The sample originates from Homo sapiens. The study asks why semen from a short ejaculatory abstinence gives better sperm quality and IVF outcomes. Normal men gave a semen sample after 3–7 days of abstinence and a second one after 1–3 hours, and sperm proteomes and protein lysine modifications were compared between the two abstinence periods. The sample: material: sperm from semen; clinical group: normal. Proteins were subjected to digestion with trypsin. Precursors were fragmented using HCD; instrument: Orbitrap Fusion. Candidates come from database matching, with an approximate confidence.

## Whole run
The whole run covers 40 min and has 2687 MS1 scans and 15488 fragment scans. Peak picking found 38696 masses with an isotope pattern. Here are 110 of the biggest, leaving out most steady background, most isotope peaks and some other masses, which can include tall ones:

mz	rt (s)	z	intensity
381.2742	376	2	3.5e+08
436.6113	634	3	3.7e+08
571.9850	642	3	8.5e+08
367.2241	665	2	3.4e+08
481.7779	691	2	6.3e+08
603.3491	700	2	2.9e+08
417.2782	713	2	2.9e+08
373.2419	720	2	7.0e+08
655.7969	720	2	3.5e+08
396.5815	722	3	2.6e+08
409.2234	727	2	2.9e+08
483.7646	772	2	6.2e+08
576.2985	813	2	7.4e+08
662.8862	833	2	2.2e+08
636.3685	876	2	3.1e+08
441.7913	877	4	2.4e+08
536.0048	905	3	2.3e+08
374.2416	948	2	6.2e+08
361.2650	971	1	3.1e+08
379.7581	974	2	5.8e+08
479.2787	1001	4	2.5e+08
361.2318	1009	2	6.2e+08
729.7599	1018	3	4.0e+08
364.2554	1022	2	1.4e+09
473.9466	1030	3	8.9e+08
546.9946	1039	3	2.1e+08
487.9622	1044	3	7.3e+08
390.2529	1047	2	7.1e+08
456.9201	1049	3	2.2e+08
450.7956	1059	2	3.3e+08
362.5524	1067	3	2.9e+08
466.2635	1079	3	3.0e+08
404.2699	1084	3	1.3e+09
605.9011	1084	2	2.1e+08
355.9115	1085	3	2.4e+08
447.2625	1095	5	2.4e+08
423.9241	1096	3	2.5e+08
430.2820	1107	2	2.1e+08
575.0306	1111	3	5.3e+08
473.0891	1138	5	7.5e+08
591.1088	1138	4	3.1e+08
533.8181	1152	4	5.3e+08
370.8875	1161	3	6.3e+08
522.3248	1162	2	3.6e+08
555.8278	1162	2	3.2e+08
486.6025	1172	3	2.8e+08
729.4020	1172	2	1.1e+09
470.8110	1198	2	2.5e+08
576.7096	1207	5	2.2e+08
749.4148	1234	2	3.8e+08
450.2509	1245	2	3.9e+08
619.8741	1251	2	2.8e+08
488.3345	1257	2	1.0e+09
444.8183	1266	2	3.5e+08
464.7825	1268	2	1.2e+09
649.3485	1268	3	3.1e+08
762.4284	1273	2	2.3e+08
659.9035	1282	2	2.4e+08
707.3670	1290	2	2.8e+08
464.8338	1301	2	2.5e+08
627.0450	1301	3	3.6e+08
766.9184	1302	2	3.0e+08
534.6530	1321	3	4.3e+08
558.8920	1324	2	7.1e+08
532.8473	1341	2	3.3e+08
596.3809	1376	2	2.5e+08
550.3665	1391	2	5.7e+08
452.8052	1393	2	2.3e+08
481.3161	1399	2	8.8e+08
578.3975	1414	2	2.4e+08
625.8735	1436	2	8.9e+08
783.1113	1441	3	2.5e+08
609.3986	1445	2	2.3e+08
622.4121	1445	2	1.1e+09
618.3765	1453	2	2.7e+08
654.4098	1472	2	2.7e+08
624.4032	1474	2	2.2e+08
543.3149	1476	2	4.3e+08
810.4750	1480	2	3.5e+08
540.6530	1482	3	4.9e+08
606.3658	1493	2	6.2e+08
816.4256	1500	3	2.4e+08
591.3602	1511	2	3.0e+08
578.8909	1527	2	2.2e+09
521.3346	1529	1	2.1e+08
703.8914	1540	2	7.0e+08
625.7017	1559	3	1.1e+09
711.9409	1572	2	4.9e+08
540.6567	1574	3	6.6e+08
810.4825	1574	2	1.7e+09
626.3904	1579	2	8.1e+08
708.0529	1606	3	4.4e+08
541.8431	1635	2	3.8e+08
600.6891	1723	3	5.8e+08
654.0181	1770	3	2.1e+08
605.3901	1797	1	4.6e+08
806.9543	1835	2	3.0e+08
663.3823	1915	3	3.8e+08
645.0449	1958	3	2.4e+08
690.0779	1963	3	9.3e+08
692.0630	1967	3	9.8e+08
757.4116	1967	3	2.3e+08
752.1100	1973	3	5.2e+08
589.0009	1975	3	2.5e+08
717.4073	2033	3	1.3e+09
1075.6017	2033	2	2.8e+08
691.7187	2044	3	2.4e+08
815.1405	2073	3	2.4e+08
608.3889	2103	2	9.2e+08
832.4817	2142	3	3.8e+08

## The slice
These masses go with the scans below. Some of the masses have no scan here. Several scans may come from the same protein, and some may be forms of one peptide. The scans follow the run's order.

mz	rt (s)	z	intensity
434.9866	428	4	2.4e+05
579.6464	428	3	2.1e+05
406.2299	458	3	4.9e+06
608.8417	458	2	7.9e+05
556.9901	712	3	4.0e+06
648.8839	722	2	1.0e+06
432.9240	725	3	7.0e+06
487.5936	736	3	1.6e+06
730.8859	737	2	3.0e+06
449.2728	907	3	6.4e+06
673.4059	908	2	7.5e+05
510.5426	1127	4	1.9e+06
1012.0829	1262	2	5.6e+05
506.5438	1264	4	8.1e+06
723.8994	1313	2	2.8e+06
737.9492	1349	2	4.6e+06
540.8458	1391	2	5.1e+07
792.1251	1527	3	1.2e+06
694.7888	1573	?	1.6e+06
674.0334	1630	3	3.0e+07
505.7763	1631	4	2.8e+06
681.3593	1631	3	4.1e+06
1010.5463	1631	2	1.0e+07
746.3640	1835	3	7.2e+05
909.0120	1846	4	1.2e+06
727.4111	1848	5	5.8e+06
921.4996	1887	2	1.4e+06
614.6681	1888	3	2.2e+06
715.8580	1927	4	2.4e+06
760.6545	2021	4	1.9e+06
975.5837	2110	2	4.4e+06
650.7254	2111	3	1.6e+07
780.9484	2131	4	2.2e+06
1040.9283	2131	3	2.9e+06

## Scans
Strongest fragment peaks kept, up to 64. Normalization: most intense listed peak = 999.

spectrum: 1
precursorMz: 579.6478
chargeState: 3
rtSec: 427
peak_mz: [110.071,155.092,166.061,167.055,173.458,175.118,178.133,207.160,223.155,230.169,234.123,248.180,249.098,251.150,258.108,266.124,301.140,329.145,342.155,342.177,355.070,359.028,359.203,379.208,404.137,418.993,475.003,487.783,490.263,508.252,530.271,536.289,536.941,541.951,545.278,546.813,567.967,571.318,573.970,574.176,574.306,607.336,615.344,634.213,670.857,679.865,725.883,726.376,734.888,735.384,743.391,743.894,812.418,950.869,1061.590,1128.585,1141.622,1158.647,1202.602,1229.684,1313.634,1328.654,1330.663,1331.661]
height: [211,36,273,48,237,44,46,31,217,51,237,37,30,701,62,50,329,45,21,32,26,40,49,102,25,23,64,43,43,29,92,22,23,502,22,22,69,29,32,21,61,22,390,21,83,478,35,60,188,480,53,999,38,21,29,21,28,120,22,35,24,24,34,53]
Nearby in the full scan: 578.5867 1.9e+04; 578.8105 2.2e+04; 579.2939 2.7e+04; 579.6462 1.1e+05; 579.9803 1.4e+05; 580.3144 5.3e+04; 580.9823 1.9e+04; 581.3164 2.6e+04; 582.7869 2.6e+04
First choice: LHQEAPSNSGK[TMT6plex]PSR
Probability correct: 99%
Peaks accounted for: 743.894 y12 2+, 251.150 b2, 541.951 y13 3+, 735.384 y12-NH3 2+, 679.865 y11 2+, 615.344 y10 2+, 223.155 a2, 110.071 imm H, 734.888 y12-H2O 2+, 1158.647 y9, 379.208 b3, 670.857 y11-H2O 2+, 258.108 internal QE, 574.306 p-NH3 3+ M+1, 230.169 tag ion, 266.124 internal HQ, 359.203 y3, 329.145 internal QEA, 175.118 y1, 487.783 y7 2+, 812.418 y13 2+, 1229.684 y10, 342.177 y3-NH3, 573.970 p-NH3 3+, 571.318 y9-NH3 2+, 1061.590 y8, 508.252 b4, 1141.622 y9-NH3

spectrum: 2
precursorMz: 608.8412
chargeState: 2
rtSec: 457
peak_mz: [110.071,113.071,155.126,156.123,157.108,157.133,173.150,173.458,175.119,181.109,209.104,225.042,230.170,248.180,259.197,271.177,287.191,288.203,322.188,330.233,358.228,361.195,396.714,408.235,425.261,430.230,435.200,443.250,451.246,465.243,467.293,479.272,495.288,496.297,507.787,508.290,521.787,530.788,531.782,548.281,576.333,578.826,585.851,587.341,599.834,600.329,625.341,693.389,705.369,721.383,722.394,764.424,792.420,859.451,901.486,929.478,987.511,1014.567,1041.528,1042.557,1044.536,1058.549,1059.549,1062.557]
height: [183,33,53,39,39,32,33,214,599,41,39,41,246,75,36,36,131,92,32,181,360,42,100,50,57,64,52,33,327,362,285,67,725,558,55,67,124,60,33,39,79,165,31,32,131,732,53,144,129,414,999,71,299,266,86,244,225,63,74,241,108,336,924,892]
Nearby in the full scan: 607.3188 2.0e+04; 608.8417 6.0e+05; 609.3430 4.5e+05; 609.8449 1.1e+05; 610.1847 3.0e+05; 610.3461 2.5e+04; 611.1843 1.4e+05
First choice: [TMT6plex]-GAHPEAHLR
Probability correct: 99%
Peaks accounted for: 722.394 y6, 600.329 p-NH3 2+, 495.288 b3, 175.119 y1, 496.297 y4, 721.383 b5, 465.243 b7 2+, 358.228 b2, 792.420 b6, 467.293 a3, 859.451 y7, 230.170 tag ion, 929.478 b7, 1042.557 b8, 110.071 imm H, 330.233 a2, 693.389 a5, 599.834 p-H2O 2+, 287.191 b1, 705.369 y6-NH3, 521.787 b8 2+, 396.714 b6 2+, 288.203 y2, 901.486 a7, 764.424 a6, 479.272 y4-NH3, 430.230 y7 2+, 1014.567 a8, 425.261 y3, 625.341 y5, 435.200 internal AHPE, 408.235 y3-NH3, 361.195 b5 2+, 181.109 internal AH-CO, 548.281 internal PEAHL, 157.108 y1-H2O, 209.104 internal AH, 271.177 y2-NH3, 259.197 a1, 322.188 internal AHL

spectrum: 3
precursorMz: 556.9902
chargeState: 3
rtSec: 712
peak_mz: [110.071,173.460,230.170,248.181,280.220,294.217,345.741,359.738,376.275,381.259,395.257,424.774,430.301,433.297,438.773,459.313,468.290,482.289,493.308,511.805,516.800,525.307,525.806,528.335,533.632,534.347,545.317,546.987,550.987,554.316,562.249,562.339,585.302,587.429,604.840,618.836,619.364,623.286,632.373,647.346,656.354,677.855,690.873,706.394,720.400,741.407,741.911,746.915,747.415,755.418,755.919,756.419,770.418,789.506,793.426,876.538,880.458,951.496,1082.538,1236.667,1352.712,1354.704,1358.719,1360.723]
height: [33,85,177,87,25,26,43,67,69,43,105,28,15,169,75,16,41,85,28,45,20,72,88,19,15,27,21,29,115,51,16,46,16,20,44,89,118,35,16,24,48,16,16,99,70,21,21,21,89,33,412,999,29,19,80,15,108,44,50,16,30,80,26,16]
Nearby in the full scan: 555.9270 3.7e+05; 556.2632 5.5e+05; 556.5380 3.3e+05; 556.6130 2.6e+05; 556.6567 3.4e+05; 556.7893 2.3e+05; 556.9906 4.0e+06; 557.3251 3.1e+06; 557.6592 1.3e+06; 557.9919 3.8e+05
First choice: [TMT6plex]-K[TMT6plex]MASSSGEGK[TMT6plex]
Probability correct: 99%
Peaks accounted for: 230.170 tag ion, 433.297 y2, 619.364 y4, 550.987 p-H2O 3+, 880.458 y7, 395.257 b3 2+, 706.394 y5, 618.836 b8 2+, 525.806 b6 2+, 482.289 b5 2+, 793.426 y6, 438.773 b4 2+, 376.275 y1, 359.738 b2 2+, 554.316 b7 2+, 1082.538 y9, 562.339 y3, 951.496 y8, 294.217 b1 2+, 647.346 b9 2+, 545.317 y3-NH3, 587.429 b1, 516.800 b6-H2O 2+, 789.506 b3, 1236.667 b8, 876.538 b4

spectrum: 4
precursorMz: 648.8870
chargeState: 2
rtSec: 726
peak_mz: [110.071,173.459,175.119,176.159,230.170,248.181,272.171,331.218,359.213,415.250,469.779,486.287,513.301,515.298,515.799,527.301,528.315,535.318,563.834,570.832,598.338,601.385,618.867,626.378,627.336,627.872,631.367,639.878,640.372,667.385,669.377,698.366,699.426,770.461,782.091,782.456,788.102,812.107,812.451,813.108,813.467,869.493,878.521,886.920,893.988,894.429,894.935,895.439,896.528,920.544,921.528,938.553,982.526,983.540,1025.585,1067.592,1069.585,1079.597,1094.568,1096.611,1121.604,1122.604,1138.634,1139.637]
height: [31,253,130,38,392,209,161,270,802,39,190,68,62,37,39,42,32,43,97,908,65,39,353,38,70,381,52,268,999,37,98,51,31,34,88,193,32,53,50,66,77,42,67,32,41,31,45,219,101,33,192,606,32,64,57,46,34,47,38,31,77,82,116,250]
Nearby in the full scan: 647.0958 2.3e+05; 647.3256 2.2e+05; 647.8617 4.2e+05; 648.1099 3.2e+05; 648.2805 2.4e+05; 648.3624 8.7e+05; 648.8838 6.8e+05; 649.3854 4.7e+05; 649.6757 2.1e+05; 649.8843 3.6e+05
First choice: [TMT6plex]-EPAAAISRPR
Probability correct: 99%
Peaks accounted for: 640.372 p-NH3 2+, 359.213 b1, 938.553 y9, 230.170 tag ion, 331.218 a1, 639.878 p-H2O 2+, 782.456 b6, 921.528 y9-NH3, 469.779 y9 2+, 272.171 y2, 175.119 y1, 669.377 b5, 598.338 b4, 513.301 b8 2+, 1025.585 b8, 527.301 b3, 869.493 b7, 515.298 y4, 770.461 y7, 920.544 y9-H2O, 699.426 y6

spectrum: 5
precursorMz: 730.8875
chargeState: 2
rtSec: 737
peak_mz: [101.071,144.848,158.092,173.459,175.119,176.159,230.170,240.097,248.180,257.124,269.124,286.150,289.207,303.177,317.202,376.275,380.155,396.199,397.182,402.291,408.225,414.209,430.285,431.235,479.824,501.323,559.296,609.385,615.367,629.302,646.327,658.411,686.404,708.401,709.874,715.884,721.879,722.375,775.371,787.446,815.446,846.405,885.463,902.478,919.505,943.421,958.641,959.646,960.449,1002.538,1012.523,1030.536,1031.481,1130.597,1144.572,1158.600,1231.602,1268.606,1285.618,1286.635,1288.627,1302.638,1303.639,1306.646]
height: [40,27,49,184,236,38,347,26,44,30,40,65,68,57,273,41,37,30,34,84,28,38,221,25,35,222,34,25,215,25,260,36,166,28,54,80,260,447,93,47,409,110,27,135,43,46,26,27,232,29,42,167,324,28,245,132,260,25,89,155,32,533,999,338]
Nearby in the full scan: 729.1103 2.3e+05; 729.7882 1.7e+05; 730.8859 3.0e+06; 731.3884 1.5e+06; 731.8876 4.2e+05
First choice: [TMT6plex]-SLANAESQQQR
Probability correct: 99%
Peaks accounted for: 722.375 p-NH3 2+, 815.446 b6, 230.170 tag ion, 1031.481 y9, 317.202 b1, 646.327 y5, 721.879 p-H2O 2+, 1144.572 y10, 175.119 y1, 960.449 y8, 501.323 b3, 430.285 b2, 615.367 b4, 1030.536 b8, 686.404 b5, 902.478 b7, 1158.600 b9, 846.405 y7, 775.371 y6, 402.291 a2, 289.207 a1, 286.150 y2-NH3, 303.177 y2, 158.092 y1-NH3, 787.446 a6, 943.421 y8-NH3, 1012.523 b8-H2O, 101.071 imm Q, 414.209 y3-NH3, 658.411 a5, 559.296 y4, 257.124 internal QQ, 1002.538 a8, 1130.597 a9, 431.235 y3, 629.302 y5-NH3

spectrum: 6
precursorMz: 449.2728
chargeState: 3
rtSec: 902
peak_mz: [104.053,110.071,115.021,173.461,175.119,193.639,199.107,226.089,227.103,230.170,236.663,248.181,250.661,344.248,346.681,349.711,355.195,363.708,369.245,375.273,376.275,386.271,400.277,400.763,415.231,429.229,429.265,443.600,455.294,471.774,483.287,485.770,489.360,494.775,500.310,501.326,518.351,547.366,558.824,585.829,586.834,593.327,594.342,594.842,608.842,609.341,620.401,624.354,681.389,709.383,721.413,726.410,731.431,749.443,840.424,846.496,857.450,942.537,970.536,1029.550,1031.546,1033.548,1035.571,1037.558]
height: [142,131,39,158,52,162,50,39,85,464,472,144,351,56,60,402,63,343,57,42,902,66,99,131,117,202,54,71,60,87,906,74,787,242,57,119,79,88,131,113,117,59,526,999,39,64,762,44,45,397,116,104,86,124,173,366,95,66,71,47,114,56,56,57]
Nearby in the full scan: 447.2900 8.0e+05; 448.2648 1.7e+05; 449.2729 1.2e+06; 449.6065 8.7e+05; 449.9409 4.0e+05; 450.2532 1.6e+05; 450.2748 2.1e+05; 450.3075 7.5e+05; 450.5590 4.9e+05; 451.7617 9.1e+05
First choice: [TMT6plex]-RNPEMLK[TMT6plex]
Probability correct: 99%
Peaks accounted for: 483.287 b2-NH3, 376.275 y1, 489.360 y2, 620.401 y3, 230.170 tag ion, 709.383 b4-NH3, 846.496 y5, 250.661 b2 2+, 363.708 b4 2+, 429.229 b5 2+, 840.424 b5-NH3, 193.639 b1 2+, 104.053 imm M, 749.443 y4, 726.410 b4, 857.450 b5, 731.431 y4-H2O, 227.103 internal PE, 485.770 b6 2+, 443.600 p-NH3 3+, 970.536 b6, 942.537 a6, 386.271 b1, 355.195 b4-NH3 2+, 500.310 b2, 199.107 internal PE-CO

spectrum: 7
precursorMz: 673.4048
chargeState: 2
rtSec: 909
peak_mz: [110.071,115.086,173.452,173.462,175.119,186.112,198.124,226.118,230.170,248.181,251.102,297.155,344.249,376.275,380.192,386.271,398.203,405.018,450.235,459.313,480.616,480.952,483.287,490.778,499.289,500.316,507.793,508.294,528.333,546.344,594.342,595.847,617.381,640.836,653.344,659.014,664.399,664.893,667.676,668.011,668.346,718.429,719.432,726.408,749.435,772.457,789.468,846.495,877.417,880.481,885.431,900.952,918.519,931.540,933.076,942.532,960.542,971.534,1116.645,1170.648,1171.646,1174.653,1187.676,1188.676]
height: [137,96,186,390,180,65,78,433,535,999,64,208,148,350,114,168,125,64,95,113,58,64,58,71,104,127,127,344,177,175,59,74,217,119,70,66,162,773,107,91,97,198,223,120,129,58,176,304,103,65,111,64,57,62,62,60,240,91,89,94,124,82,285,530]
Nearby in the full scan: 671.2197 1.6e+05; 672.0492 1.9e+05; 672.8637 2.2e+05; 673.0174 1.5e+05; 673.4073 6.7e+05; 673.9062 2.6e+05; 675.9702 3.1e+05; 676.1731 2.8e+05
The same neutral mass as scan 6, at another charge and at about the same time. Shared peaks include that scan's b1, b2, b4, y1, y4 and y5.
First choice: [TMT6plex]-RNPEMLK[TMT6plex]
Probability correct: 98%
Peaks accounted for: 664.893 p-NH3 2+, 230.170 tag ion, 376.275 y1, 846.495 y5, 960.542 y6, 386.271 b1, 664.399 p-H2O 2+, 749.435 y4, 500.316 b2, 726.408 b4, 942.532 y6-H2O, 483.287 b2-NH3

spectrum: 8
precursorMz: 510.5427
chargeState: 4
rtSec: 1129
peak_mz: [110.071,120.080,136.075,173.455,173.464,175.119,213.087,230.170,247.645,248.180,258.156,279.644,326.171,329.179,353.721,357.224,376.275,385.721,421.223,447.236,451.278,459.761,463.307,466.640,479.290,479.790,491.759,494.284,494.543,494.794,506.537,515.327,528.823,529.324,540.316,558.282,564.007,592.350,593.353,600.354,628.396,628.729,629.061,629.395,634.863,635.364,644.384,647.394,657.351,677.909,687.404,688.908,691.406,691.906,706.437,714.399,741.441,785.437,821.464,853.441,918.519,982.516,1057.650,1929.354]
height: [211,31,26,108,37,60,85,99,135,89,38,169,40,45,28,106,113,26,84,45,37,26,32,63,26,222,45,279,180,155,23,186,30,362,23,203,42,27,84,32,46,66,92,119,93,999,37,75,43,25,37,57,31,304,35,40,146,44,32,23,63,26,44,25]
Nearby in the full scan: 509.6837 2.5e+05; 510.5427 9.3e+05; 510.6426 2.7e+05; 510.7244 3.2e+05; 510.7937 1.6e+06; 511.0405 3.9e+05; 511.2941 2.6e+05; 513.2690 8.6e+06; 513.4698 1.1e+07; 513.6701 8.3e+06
First choice: [TMT6plex]-K[TMT6plex]QGEGVPDLVHVM[Oxidation]R
Probability correct: 99%
Peaks accounted for: 635.364 b8 2+, 529.324 b6 2+, 691.906 b9 2+, 494.284 y4-CH4SO, 479.790 b5 2+, 110.071 imm H, 558.282 y4, 494.543 p-CH4SO 4+, 279.644 y4 2+, 494.794 p-CH4SO 4+ M+1, 741.441 b10 2+, 247.645 y4-CH4SO 2+, 357.224 y3-CH4SO, 230.170 tag ion, 213.087 internal PD, 421.223 y3, 593.353 y5-CH4SO, 918.519 y8-CH4SO, 175.119 y1, 329.179 y5 2+, 491.759 y8 2+, 1057.650 b6, 657.351 y5, 326.171 internal PDL, 258.156 y2-CH4SO, 451.278 b4 2+, 706.437 y6-CH4SO, 821.464 y7-CH4SO, 353.721 y6-CH4SO 2+, 982.516 y8, 385.721 y6 2+, 459.761 y8-CH4SO 2+, 540.316 b11 3+

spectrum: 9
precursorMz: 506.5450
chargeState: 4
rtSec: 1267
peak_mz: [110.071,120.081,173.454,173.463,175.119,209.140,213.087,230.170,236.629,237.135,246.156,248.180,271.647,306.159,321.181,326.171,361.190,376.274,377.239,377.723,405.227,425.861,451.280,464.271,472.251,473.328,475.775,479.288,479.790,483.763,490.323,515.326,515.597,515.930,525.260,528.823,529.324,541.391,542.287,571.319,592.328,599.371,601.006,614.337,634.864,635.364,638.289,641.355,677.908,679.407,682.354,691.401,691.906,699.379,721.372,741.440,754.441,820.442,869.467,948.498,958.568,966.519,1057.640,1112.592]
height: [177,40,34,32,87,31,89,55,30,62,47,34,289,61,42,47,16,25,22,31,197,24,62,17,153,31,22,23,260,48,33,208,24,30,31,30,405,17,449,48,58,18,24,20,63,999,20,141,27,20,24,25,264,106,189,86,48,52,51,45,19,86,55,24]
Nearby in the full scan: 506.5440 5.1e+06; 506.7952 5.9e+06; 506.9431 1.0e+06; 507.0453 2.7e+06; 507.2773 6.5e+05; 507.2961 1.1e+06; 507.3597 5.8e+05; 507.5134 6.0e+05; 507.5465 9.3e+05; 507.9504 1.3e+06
Relative to scan 8, the neutral mass is about 15.99 Da lighter. Recurring here: scan 8's b4 2+, b5 2+, b6, b6 2+, b8 2+, b9 2+, b10 2+ and y1. Moved by the same mass, divided by the ion's charge: scan 8's y3 to 405.227, y4 to 542.287, y4 2+ to 271.647, y5 to 641.355, y5 2+ to 321.181.
First choice: [TMT6plex]-K[TMT6plex]QGEGVPDLVHVMR
Probability correct: 99%
Peaks accounted for: 635.364 b8 2+, 542.287 y4, 529.324 b6 2+, 271.647 y4 2+, 691.906 b9 2+, 479.790 b5 2+, 405.227 y3, 110.071 imm H, 641.355 y5, 213.087 internal PD, 175.119 y1, 966.519 y8, 741.440 b10 2+, 237.135 internal VH, 451.280 b4 2+, 306.159 y2, 230.170 tag ion, 1057.640 b6, 869.467 y7, 483.763 y8 2+, 754.441 y6, 326.171 internal PDL, 321.181 y5 2+, 377.723 y6 2+, 209.140 internal VH-CO, 525.260 y4-NH3, 958.568 b5

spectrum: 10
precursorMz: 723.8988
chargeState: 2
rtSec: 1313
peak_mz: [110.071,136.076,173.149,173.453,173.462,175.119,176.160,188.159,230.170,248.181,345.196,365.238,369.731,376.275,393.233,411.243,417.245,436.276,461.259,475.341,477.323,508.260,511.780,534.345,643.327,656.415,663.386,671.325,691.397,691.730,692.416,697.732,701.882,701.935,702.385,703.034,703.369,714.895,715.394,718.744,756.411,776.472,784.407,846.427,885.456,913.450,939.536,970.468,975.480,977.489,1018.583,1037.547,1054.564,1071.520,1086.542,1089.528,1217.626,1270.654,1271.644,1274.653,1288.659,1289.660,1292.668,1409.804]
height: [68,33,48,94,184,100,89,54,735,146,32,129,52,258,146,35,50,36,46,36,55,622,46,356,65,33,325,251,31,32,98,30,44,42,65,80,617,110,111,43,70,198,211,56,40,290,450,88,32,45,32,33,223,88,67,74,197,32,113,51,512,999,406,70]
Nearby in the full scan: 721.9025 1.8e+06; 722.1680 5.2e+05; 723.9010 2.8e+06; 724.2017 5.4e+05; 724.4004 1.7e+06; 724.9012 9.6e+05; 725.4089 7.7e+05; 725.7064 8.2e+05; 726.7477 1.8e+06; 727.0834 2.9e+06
First choice: [TMT6plex]-YN[Deamidated]YIEGTK[TMT6plex]
Probability correct: 99%
Peaks accounted for: 230.170 tag ion, 508.260 b2, 939.536 y6, 534.345 y3, 663.386 y4, 913.450 b5, 376.275 y1, 671.325 b3, 1054.564 y7, 784.407 b4, 776.472 y5, 393.233 b1, 365.238 a1, 715.394 p-H2O 2+ M+1, 714.895 p-H2O 2+, 970.468 b6, 1071.520 b7, 756.411 a4, 643.327 a3, 477.323 y2, 885.456 a5, 136.076 imm Y

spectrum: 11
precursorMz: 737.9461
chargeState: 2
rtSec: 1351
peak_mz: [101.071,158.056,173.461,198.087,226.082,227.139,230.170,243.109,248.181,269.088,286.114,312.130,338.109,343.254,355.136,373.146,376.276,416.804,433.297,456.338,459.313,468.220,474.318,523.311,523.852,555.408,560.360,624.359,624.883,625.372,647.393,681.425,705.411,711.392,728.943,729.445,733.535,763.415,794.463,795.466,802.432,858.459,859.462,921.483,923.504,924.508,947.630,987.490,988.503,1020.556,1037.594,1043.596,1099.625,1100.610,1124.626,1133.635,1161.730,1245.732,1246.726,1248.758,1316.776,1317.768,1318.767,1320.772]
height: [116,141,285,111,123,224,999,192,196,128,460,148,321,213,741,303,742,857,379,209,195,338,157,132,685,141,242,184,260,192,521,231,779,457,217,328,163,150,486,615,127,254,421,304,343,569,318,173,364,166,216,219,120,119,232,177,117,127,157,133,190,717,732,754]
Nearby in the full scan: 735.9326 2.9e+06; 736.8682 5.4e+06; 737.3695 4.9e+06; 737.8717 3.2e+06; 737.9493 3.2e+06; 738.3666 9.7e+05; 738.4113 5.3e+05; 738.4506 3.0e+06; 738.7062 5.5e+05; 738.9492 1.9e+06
First choice: [Acetyl]-ALSDVDVK[TMT6plex]K[TMT6plex]
Probability correct: 99%
Peaks accounted for: 230.170 tag ion, 376.276 y1, 523.852 y5 2+, 729.445 p-H2O 2+ M+1, 947.630 y4, 624.883 y7 2+, 681.425 y8 2+, 227.139 b2, 728.943 p-H2O 2+, 733.535 y2, 474.318 y4 2+, 1248.758 y7, 1099.625 b8, 1161.730 y6

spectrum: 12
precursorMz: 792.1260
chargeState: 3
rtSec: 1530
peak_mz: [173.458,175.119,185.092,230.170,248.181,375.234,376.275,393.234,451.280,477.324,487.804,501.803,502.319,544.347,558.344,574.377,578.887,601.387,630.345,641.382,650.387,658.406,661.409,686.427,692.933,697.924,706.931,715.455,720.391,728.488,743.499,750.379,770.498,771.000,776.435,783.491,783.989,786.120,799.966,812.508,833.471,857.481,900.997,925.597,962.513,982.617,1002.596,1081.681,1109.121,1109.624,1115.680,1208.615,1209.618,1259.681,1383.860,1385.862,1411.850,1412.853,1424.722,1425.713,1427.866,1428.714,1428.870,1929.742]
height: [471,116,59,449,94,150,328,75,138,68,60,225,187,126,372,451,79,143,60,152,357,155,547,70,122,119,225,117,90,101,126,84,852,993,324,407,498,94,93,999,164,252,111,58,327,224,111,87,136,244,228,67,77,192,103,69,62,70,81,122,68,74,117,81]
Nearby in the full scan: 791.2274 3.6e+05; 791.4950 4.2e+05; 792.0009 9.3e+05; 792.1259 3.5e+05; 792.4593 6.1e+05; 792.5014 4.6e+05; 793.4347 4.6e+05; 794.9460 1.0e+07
First choice: [TMT6plex]-GQK[TMT6plex]ETLPSIWDSPTK[TMT6plex]
Probability correct: 99%
Peaks accounted for: 661.409 y4, 574.377 y3, 230.170 tag ion, 558.344 b6 2+, 650.387 b8 2+, 376.275 y1, 962.513 y6, 776.435 y5, 857.481 b11 2+, 1115.680 b6, 501.803 b5 2+, 706.931 b9 2+, 1259.681 y9, 641.382 b8-H2O 2+, 451.280 b4 2+, 697.924 b9-H2O 2+, 900.997 b12 2+, 1002.596 b5, 786.120 p-H2O 3+, 799.966 b10 2+, 1412.853 b9, 477.324 y2, 630.345 y9 2+

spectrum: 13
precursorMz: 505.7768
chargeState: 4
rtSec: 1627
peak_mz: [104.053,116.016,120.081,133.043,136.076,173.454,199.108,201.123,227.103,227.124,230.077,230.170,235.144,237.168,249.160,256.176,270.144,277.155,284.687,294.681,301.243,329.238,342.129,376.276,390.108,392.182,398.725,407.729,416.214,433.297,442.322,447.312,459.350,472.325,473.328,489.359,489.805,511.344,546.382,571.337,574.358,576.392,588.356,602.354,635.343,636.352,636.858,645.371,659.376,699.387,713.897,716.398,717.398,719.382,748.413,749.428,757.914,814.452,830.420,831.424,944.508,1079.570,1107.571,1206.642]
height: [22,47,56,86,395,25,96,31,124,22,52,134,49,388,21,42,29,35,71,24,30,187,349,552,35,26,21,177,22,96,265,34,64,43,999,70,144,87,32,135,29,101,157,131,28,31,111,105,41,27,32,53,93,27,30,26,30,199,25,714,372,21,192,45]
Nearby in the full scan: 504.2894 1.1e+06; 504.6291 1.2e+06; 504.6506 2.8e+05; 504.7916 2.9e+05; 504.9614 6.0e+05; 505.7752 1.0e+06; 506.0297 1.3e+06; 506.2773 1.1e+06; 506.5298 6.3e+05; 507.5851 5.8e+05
First choice: [TMT6plex]-VLC[Carbamidomethyl]GGDIYVPEDPK[TMT6plex]
Probability correct: 99%
Peaks accounted for: 473.328 y2, 831.424 b6, 376.276 y1, 136.076 imm Y, 237.168 y2 2+, 944.508 b7, 342.129 internal PED, 442.322 b2, 814.452 y5, 1107.571 b8, 329.238 b1, 407.729 y5 2+, 588.356 y3, 230.170 tag ion, 602.354 b3, 227.103 internal PE, 199.108 internal PE-CO, 717.398 y4, 133.043 imm C(cam), 716.398 b5, 230.077 internal GGD, 1206.642 b9, 659.376 b4, 277.155 internal IY, 390.108 internal C[Carbamidomethyl]GGD, 301.243 a1, 574.358 a3, 699.387 y4-H2O, 392.182 internal DIY, 294.681 y3 2+, 1079.570 a8, 249.160 internal IY-CO, 398.725 y5-H2O 2+

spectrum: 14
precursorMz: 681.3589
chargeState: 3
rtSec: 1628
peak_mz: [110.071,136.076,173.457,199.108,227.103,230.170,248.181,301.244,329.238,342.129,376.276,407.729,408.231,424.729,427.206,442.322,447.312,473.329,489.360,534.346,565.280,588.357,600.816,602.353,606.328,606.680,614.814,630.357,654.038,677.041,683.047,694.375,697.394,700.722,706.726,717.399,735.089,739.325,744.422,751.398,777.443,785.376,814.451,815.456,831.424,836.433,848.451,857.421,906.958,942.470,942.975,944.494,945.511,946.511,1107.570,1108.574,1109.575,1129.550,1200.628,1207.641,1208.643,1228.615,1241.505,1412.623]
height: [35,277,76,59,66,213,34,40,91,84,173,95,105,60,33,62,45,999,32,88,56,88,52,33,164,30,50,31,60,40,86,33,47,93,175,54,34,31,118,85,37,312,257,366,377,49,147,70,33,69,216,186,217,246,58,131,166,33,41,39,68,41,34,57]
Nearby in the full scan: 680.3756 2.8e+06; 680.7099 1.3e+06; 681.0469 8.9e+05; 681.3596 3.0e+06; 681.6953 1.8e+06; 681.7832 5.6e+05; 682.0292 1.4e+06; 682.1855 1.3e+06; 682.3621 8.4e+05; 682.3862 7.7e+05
First choice: not identified

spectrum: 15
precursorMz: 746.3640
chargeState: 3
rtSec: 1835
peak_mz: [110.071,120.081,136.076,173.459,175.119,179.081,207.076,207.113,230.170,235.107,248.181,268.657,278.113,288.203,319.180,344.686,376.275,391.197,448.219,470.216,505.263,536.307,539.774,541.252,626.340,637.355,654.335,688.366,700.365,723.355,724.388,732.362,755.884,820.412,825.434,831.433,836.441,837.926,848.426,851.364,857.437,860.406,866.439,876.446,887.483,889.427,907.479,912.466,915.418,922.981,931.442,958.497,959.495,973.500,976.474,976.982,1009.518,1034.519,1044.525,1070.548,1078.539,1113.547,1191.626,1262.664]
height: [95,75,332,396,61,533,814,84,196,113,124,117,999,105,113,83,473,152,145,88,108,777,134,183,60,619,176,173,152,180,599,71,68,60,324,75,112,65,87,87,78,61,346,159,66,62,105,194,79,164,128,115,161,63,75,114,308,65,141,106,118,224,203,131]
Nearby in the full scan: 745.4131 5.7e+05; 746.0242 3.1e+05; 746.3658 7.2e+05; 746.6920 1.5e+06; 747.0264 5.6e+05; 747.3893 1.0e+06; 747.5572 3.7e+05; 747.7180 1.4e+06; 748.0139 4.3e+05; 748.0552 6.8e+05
First choice: none found

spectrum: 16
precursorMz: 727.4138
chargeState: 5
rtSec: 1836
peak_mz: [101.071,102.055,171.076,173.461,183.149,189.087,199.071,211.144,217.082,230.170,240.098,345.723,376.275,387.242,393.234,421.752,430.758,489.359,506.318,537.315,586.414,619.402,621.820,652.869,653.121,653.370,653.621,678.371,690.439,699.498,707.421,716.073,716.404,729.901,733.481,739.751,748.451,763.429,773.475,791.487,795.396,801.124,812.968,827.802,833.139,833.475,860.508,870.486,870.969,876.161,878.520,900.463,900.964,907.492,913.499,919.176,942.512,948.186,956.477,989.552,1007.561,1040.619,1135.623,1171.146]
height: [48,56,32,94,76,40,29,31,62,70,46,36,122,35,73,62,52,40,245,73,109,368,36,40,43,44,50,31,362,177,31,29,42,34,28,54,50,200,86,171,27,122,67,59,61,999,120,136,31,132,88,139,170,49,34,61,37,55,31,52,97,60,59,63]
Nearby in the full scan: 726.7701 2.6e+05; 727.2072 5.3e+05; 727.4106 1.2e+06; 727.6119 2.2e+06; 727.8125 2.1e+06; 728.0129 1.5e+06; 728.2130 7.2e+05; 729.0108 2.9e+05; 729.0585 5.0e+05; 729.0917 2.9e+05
First choice: [TMT6plex]-YLIATSEQPIAALHRDEWLRPEDLPIK[TMT6plex]
Probability correct: 99%
Peaks accounted for: 833.475 y19 3+, 619.402 b3, 690.439 b4, 506.318 b2, 763.429 y17 3+, 699.498 y4, 791.487 b5, 870.486 y12 2+, 876.161 y20 3+, 801.124 y18 3+, 376.275 y1, 860.508 b6-H2O, 586.414 y3, 1007.561 b7, 878.520 b6, 773.475 b5-H2O, 183.149 internal PI-CO, 393.234 b1, 230.170 tag ion, 812.968 y11 2+, 217.082 internal SE, 919.176 y21 3+, 1040.619 y7, 1135.623 b8, 102.055 imm E, 948.186 y22 3+, 739.751 y16 3+, 989.552 b7-H2O, 748.451 y10 2+, 101.071 imm Q, 716.404 y15 3+ M+1, 189.087 internal TS, 489.359 y2, 171.076 internal TS-H2O, 678.371 y14 3+, 211.144 internal PI, 716.073 y15 3+, 199.071 internal SE-H2O

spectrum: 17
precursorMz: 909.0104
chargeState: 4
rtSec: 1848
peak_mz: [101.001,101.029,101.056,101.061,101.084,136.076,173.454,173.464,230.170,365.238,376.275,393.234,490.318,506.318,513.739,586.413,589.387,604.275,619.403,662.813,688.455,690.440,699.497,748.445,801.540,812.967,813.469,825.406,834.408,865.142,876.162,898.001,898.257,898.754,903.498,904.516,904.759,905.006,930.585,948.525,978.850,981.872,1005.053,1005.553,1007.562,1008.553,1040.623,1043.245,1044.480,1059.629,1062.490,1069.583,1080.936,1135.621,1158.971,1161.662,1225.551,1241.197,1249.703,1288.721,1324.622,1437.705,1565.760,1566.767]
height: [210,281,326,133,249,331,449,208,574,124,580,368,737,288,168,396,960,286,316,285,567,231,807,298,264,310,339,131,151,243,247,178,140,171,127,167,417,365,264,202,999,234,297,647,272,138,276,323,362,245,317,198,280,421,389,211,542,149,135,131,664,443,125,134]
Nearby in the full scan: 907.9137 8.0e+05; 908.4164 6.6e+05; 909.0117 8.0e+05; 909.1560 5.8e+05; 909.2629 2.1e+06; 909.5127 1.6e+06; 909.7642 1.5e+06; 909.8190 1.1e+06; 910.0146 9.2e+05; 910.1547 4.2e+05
The same neutral mass as scan 16, in a different charge state and at about the same time. Shared peaks include that scan's b8, y1, y3, y4, y7, y10 2+, y11 2+ and y20 3+.
First choice: [TMT6plex]-YLIATSEQPIAALHRDEWLRPEDLPIK[TMT6plex]
Probability correct: 99%
Peaks accounted for: 978.850 b23 3+, 699.497 y4, 1005.553 y24 3+, 376.275 y1, 230.170 tag ion, 1135.621 b8, 904.759 p-NH3 4+, 586.413 y3, 393.234 b1, 905.006 p-NH3 4+ M+1, 813.469 y11 2+ M+1, 136.076 imm Y, 1043.245 y25 3+, 619.403 b3, 812.967 y11 2+, 748.445 y10 2+, 1005.053 b16 2+, 506.318 b2, 1080.936 y26 3+, 1040.623 y7, 1007.562 b7, 876.162 y20 3+, 865.142 b20 3+, 981.872 y23 3+, 690.440 b4, 948.525 y13 2+, 1069.583 b17 2+, 904.516 p-H2O 4+, 1241.197 y19-NH3 2+, 1008.553 y14-NH3 2+, 1249.703 y19 2+, 365.238 a1

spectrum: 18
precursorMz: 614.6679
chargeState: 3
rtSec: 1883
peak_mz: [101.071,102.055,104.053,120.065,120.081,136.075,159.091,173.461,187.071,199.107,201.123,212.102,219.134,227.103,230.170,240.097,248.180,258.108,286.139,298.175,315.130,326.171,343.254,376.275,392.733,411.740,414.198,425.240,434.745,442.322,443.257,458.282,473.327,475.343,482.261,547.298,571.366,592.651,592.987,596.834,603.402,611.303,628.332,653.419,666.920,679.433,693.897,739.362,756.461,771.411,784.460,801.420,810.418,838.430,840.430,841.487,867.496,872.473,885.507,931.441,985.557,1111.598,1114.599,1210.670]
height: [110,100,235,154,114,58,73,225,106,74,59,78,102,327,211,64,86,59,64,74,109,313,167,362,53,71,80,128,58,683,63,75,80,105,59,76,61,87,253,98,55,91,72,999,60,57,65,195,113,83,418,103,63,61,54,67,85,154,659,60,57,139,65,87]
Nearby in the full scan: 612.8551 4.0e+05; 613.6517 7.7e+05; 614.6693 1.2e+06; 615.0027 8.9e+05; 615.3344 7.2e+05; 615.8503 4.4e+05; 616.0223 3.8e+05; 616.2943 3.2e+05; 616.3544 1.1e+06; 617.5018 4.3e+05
First choice: [TMT6plex]-LVPNMTPEVVGEQVT
Probability correct: 99%
Peaks accounted for: 653.419 b4, 442.322 b2, 885.507 b6, 784.460 b5, 227.103 internal PE, 326.171 internal PEV, 104.053 imm M, 230.170 tag ion, 343.254 b1, 120.065 y1, 1111.598 b8, 425.240 internal PEVV, 756.461 a5, 101.071 imm Q, 315.130 internal GEQ, 187.071 internal GE, 219.134 y2, 102.055 y1-H2O, 611.303 internal PEVVGE, 1210.670 b9, 867.496 b6-H2O, 414.198 internal VGEQ, 212.102 internal PN, 199.107 internal TP, 240.097 internal EQ-H2O, 286.139 internal VGE, 258.108 internal EQ, 201.123 y2-H2O, 482.261 internal PEVVG

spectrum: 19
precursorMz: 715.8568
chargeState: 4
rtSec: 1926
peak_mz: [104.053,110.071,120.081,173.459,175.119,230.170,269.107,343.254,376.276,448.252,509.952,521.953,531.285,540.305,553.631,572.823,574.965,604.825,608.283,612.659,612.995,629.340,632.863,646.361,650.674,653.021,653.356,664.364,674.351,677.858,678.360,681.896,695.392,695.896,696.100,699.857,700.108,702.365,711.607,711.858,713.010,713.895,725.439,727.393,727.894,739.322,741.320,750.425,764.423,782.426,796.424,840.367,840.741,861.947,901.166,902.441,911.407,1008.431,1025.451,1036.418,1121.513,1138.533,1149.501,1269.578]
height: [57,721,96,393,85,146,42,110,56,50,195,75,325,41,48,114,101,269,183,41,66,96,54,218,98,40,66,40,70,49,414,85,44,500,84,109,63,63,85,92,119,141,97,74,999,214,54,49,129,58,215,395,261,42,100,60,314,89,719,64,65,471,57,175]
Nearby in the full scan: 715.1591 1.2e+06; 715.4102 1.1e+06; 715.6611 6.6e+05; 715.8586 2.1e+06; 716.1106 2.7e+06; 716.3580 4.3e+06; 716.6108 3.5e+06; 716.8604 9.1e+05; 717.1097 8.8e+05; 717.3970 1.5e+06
First choice: [TMT6plex]-M[Oxidation]MDK[TMT6plex]VEFVHMLNATMC[Carbamidomethyl]ATTR
Probability correct: 65%
Alternative assignments: [TMT6plex]-MM[Oxidation]DK[TMT6plex]VEFVHMLNATMC[Carbamidomethyl]ATTR (35%)
The site of the modification is ambiguous.
Fragments explained for the first candidate: 727.894 b8 2+, 110.071 imm H, 1025.451 y9, 1138.533 y10, 678.360 b7 2+, 840.367 y7, 531.285 b9 3+, 911.407 y8, 604.825 b6 2+, 796.424 b9 2+, 739.322 y6, 608.283 y5, 1269.578 y11, 230.170 tag ion, 699.857 p-CH4SO 4+, 574.965 b10 3+, 650.674 b12 3+, 120.081 imm F, 711.858 p-NH3 4+ M+1, 1008.431 y9-NH3, 711.607 p-NH3 4+, 175.119 y1, 674.351 b13 3+, 612.995 b11 3+ M+1, 1121.513 y10-NH3, 700.108 p-CH4SO 4+ M+1, 104.053 imm M, 448.252 y4, 269.107 internal HM, 861.947 b10 2+, 540.305 b5 2+, 612.659 b11 3+

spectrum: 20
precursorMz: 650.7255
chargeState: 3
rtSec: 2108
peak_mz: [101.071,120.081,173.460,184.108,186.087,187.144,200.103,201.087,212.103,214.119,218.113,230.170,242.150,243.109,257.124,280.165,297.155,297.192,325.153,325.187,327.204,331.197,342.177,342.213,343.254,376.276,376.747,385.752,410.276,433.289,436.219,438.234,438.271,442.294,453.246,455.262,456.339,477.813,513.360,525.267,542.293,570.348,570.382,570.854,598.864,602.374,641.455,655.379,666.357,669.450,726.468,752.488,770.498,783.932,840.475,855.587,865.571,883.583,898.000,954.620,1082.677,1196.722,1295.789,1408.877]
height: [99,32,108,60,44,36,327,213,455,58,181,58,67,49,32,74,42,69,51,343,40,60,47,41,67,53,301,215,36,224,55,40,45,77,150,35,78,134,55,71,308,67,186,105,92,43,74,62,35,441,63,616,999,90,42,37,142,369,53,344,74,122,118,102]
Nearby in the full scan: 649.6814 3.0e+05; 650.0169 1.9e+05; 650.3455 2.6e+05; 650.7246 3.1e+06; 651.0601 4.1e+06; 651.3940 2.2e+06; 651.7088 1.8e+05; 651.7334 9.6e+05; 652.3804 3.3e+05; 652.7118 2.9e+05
First choice: [TMT6plex]-LLGGVTIAQGGVLPNIQA
Probability correct: 99%
Peaks accounted for: 770.498 b6, 752.488 b6-H2O, 212.103 internal PN, 669.450 b5, 883.583 b7, 954.620 b8, 325.187 internal LPN, 200.103 y2-H2O, 542.293 y5, 201.087 y2-NH3, 570.382 b4, 218.113 y2, 453.246 internal PNIQ, 865.571 b7-H2O, 1196.722 b11, 1295.789 b12, 1408.877 b13, 101.071 imm Q, 456.339 b2, 1082.677 b9, 641.455 a5, 525.267 y5-NH3, 242.150 internal IQ, 343.254 b1, 655.379 y6, 184.108 internal PN-CO, 331.197 y3, 214.119 internal GGV, 230.170 tag ion, 513.360 b3, 243.109 internal QGG, 342.177 internal QGGV, 438.271 internal LPNI, 186.087 internal QG, 327.204 internal LGGV, 855.587 a7, 257.124 internal AQG

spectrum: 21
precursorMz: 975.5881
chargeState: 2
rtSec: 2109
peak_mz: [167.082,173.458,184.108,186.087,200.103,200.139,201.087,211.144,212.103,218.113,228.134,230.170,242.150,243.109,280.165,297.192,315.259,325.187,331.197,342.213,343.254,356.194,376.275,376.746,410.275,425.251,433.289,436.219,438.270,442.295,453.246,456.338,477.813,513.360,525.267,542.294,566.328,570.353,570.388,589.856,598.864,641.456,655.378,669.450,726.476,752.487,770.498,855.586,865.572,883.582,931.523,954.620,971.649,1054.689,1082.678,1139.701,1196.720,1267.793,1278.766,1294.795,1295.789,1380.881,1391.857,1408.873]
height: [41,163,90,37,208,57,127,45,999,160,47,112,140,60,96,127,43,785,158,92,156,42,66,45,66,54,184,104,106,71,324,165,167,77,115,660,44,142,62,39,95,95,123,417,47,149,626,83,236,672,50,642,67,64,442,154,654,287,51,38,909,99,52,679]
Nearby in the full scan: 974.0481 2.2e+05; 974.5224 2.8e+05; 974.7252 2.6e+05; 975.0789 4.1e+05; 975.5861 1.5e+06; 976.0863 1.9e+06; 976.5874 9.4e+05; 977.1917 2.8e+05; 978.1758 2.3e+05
Same neutral mass as scan 20, at another charge and at about the same time. Shared peaks include that scan's b9, b11, b12, b13, y2, y3, y5 and y6.
First choice: [TMT6plex]-LLGGVTIAQGGVLPNIQA
Probability correct: 99%
Peaks accounted for: 212.103 internal PN, 1295.789 b12, 325.187 internal LPN, 1408.873 b13, 883.582 b7, 542.294 y5, 1196.720 b11, 954.620 b8, 770.498 b6, 1082.678 b9, 669.450 b5, 453.246 internal PNIQ, 1267.793 a12, 865.572 b7-H2O, 200.103 y2-H2O, 456.338 b2, 218.113 y2, 331.197 y3, 343.254 b1, 1139.701 b10, 752.487 b6-H2O, 242.150 internal IQ, 201.087 y2-NH3, 655.378 y6, 525.267 y5-NH3, 230.170 tag ion, 438.270 internal LPNI, 1380.881 a13, 641.456 a5, 184.108 internal PN-CO, 855.586 a7, 513.360 b3, 1054.689 a9, 570.388 b4, 243.109 internal QGG, 200.139 internal NI-CO, 1391.857 b13-NH3, 1278.766 b12-NH3, 228.134 internal NI, 211.144 internal LP, 315.259 a1, 356.194 internal NIQ, 186.087 internal QG

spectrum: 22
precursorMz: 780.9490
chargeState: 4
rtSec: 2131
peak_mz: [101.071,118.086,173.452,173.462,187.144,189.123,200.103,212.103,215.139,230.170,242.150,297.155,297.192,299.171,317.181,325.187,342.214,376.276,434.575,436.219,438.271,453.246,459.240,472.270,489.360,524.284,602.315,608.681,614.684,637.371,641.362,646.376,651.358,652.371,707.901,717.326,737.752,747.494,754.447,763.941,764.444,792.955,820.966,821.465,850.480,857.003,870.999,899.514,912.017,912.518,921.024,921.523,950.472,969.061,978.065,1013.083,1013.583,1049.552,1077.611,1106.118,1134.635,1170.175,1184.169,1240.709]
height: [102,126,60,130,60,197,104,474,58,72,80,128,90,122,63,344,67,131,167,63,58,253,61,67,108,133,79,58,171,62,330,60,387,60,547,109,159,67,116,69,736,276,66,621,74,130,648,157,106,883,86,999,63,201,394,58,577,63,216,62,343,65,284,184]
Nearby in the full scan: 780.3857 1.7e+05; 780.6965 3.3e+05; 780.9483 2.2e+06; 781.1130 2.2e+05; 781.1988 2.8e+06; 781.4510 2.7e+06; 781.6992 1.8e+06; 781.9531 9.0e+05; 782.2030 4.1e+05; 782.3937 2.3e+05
First choice: [TMT6plex]-NDEELNK[TMT6plex]LLGGVTIAQGGVLPNIQAV
Probability correct: 99%
Peaks accounted for: 921.523 b13 2+, 912.518 b13-H2O 2+, 764.444 b9 2+, 870.999 b12 2+, 821.465 b11 2+, 1013.583 b15 2+, 707.901 b8 2+, 212.103 internal PN, 978.065 b14 2+, 651.358 b7 2+, 325.187 internal LPN, 1134.635 b18 2+, 641.362 y6, 1184.169 b19 2+, 792.955 b10 2+, 453.246 internal PNIQ, 1077.611 b16 2+, 969.061 b14-H2O 2+, 189.123 y2, 1240.709 b20 2+, 524.284 internal PNIQA, 118.086 y1, 299.171 y3-H2O, 754.447 y7, 717.326 b4, 200.103 internal AQ, 101.071 imm Q, 242.150 internal IQ, 230.170 tag ion, 317.181 y3, 1106.118 b17 2+, 459.240 b2, 187.144 internal TI-CO, 215.139 internal TI, 438.271 internal LPNI

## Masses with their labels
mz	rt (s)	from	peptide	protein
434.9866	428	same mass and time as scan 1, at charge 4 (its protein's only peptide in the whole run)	LHQEAPSNSGK[TMT6plex]PSR	SPEM3 (rests on one peptide)
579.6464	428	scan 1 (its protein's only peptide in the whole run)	LHQEAPSNSGK[TMT6plex]PSR	SPEM3 (rests on one peptide)
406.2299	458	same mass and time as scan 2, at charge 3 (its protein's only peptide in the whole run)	[TMT6plex]-GAHPEAHLR	AMDHD2 (rests on one peptide)
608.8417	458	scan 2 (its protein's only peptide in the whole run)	[TMT6plex]-GAHPEAHLR	AMDHD2 (rests on one peptide)
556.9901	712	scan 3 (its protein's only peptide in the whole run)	[TMT6plex]-K[TMT6plex]MASSSGEGK[TMT6plex]	POR (rests on one peptide)
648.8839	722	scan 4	[TMT6plex]-EPAAAISRPR	DBNL
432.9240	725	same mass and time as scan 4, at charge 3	[TMT6plex]-EPAAAISRPR	DBNL
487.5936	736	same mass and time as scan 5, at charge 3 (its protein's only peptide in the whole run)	[TMT6plex]-SLANAESQQQR	GPN1 (rests on one peptide)
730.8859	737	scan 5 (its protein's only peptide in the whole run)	[TMT6plex]-SLANAESQQQR	GPN1 (rests on one peptide)
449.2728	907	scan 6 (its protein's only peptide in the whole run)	[TMT6plex]-RNPEMLK[TMT6plex]	PTRH2 (rests on one peptide)
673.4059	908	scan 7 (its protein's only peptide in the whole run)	[TMT6plex]-RNPEMLK[TMT6plex]	PTRH2 (rests on one peptide)
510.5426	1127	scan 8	[TMT6plex]-K[TMT6plex]QGEGVPDLVHVM[Oxidation]R	PPM1A
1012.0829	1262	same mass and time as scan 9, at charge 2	[TMT6plex]-K[TMT6plex]QGEGVPDLVHVMR	PPM1A
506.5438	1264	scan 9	[TMT6plex]-K[TMT6plex]QGEGVPDLVHVMR	PPM1A
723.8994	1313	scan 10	[TMT6plex]-YN[Deamidated]YIEGTK[TMT6plex]	CNDP2
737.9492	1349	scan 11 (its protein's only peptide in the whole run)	[Acetyl]-ALSDVDVK[TMT6plex]K[TMT6plex]	ATP6V1E2 (rests on one peptide)
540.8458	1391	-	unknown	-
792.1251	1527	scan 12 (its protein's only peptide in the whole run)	[TMT6plex]-GQK[TMT6plex]ETLPSIWDSPTK[TMT6plex]	ALG5 (rests on one peptide)
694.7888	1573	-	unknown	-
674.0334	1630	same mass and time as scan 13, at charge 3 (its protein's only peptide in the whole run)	[TMT6plex]-VLC[Carbamidomethyl]GGDIYVPEDPK[TMT6plex]	ALDH9A1 (rests on one peptide)
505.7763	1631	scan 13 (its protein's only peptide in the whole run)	[TMT6plex]-VLC[Carbamidomethyl]GGDIYVPEDPK[TMT6plex]	ALDH9A1 (rests on one peptide)
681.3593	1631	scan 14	unknown	-
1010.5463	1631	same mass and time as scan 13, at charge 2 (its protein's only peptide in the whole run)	[TMT6plex]-VLC[Carbamidomethyl]GGDIYVPEDPK[TMT6plex]	ALDH9A1 (rests on one peptide)
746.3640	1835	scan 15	unknown	-
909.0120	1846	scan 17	[TMT6plex]-YLIATSEQPIAALHRDEWLRPEDLPIK[TMT6plex]	SARS1
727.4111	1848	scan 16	[TMT6plex]-YLIATSEQPIAALHRDEWLRPEDLPIK[TMT6plex]	SARS1
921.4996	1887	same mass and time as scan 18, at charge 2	[TMT6plex]-LVPNMTPEVVGEQVT	CNDP2
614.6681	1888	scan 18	[TMT6plex]-LVPNMTPEVVGEQVT	CNDP2
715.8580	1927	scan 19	[TMT6plex]-M[Oxidation]MDK[TMT6plex]VEFVHMLNATMC[Carbamidomethyl]ATTR (site uncertain)	SARS1
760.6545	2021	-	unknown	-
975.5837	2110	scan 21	[TMT6plex]-LLGGVTIAQGGVLPNIQA	H2AX (or a close relative)
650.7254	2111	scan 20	[TMT6plex]-LLGGVTIAQGGVLPNIQA	H2AX (or a close relative)
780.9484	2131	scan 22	[TMT6plex]-NDEELNK[TMT6plex]LLGGVTIAQGGVLPNIQAV	H2AX (or a close relative)
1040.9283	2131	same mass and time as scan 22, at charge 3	[TMT6plex]-NDEELNK[TMT6plex]LLGGVTIAQGGVLPNIQAV	H2AX (or a close relative)

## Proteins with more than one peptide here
- Scans 10 and 18: 2 peptides of Cytosolic non-specific dipeptidase (CNDP2, Q96KP4). These scans cover residues 344-358 and 454-461 of its 475 residues.
- Scans 16, 17 and 19: 2 peptides of Serine--tRNA ligase, cytoplasmic (SARS1, P49591). These scans cover residues 267-293 and 416-435 of its 514 residues.
- Scans 20, 21 and 22: 2 peptides of Histone H2AX (H2AX, P16104). These scans cover residues 90-115 of its 143 residues. Each could also come from a close relative.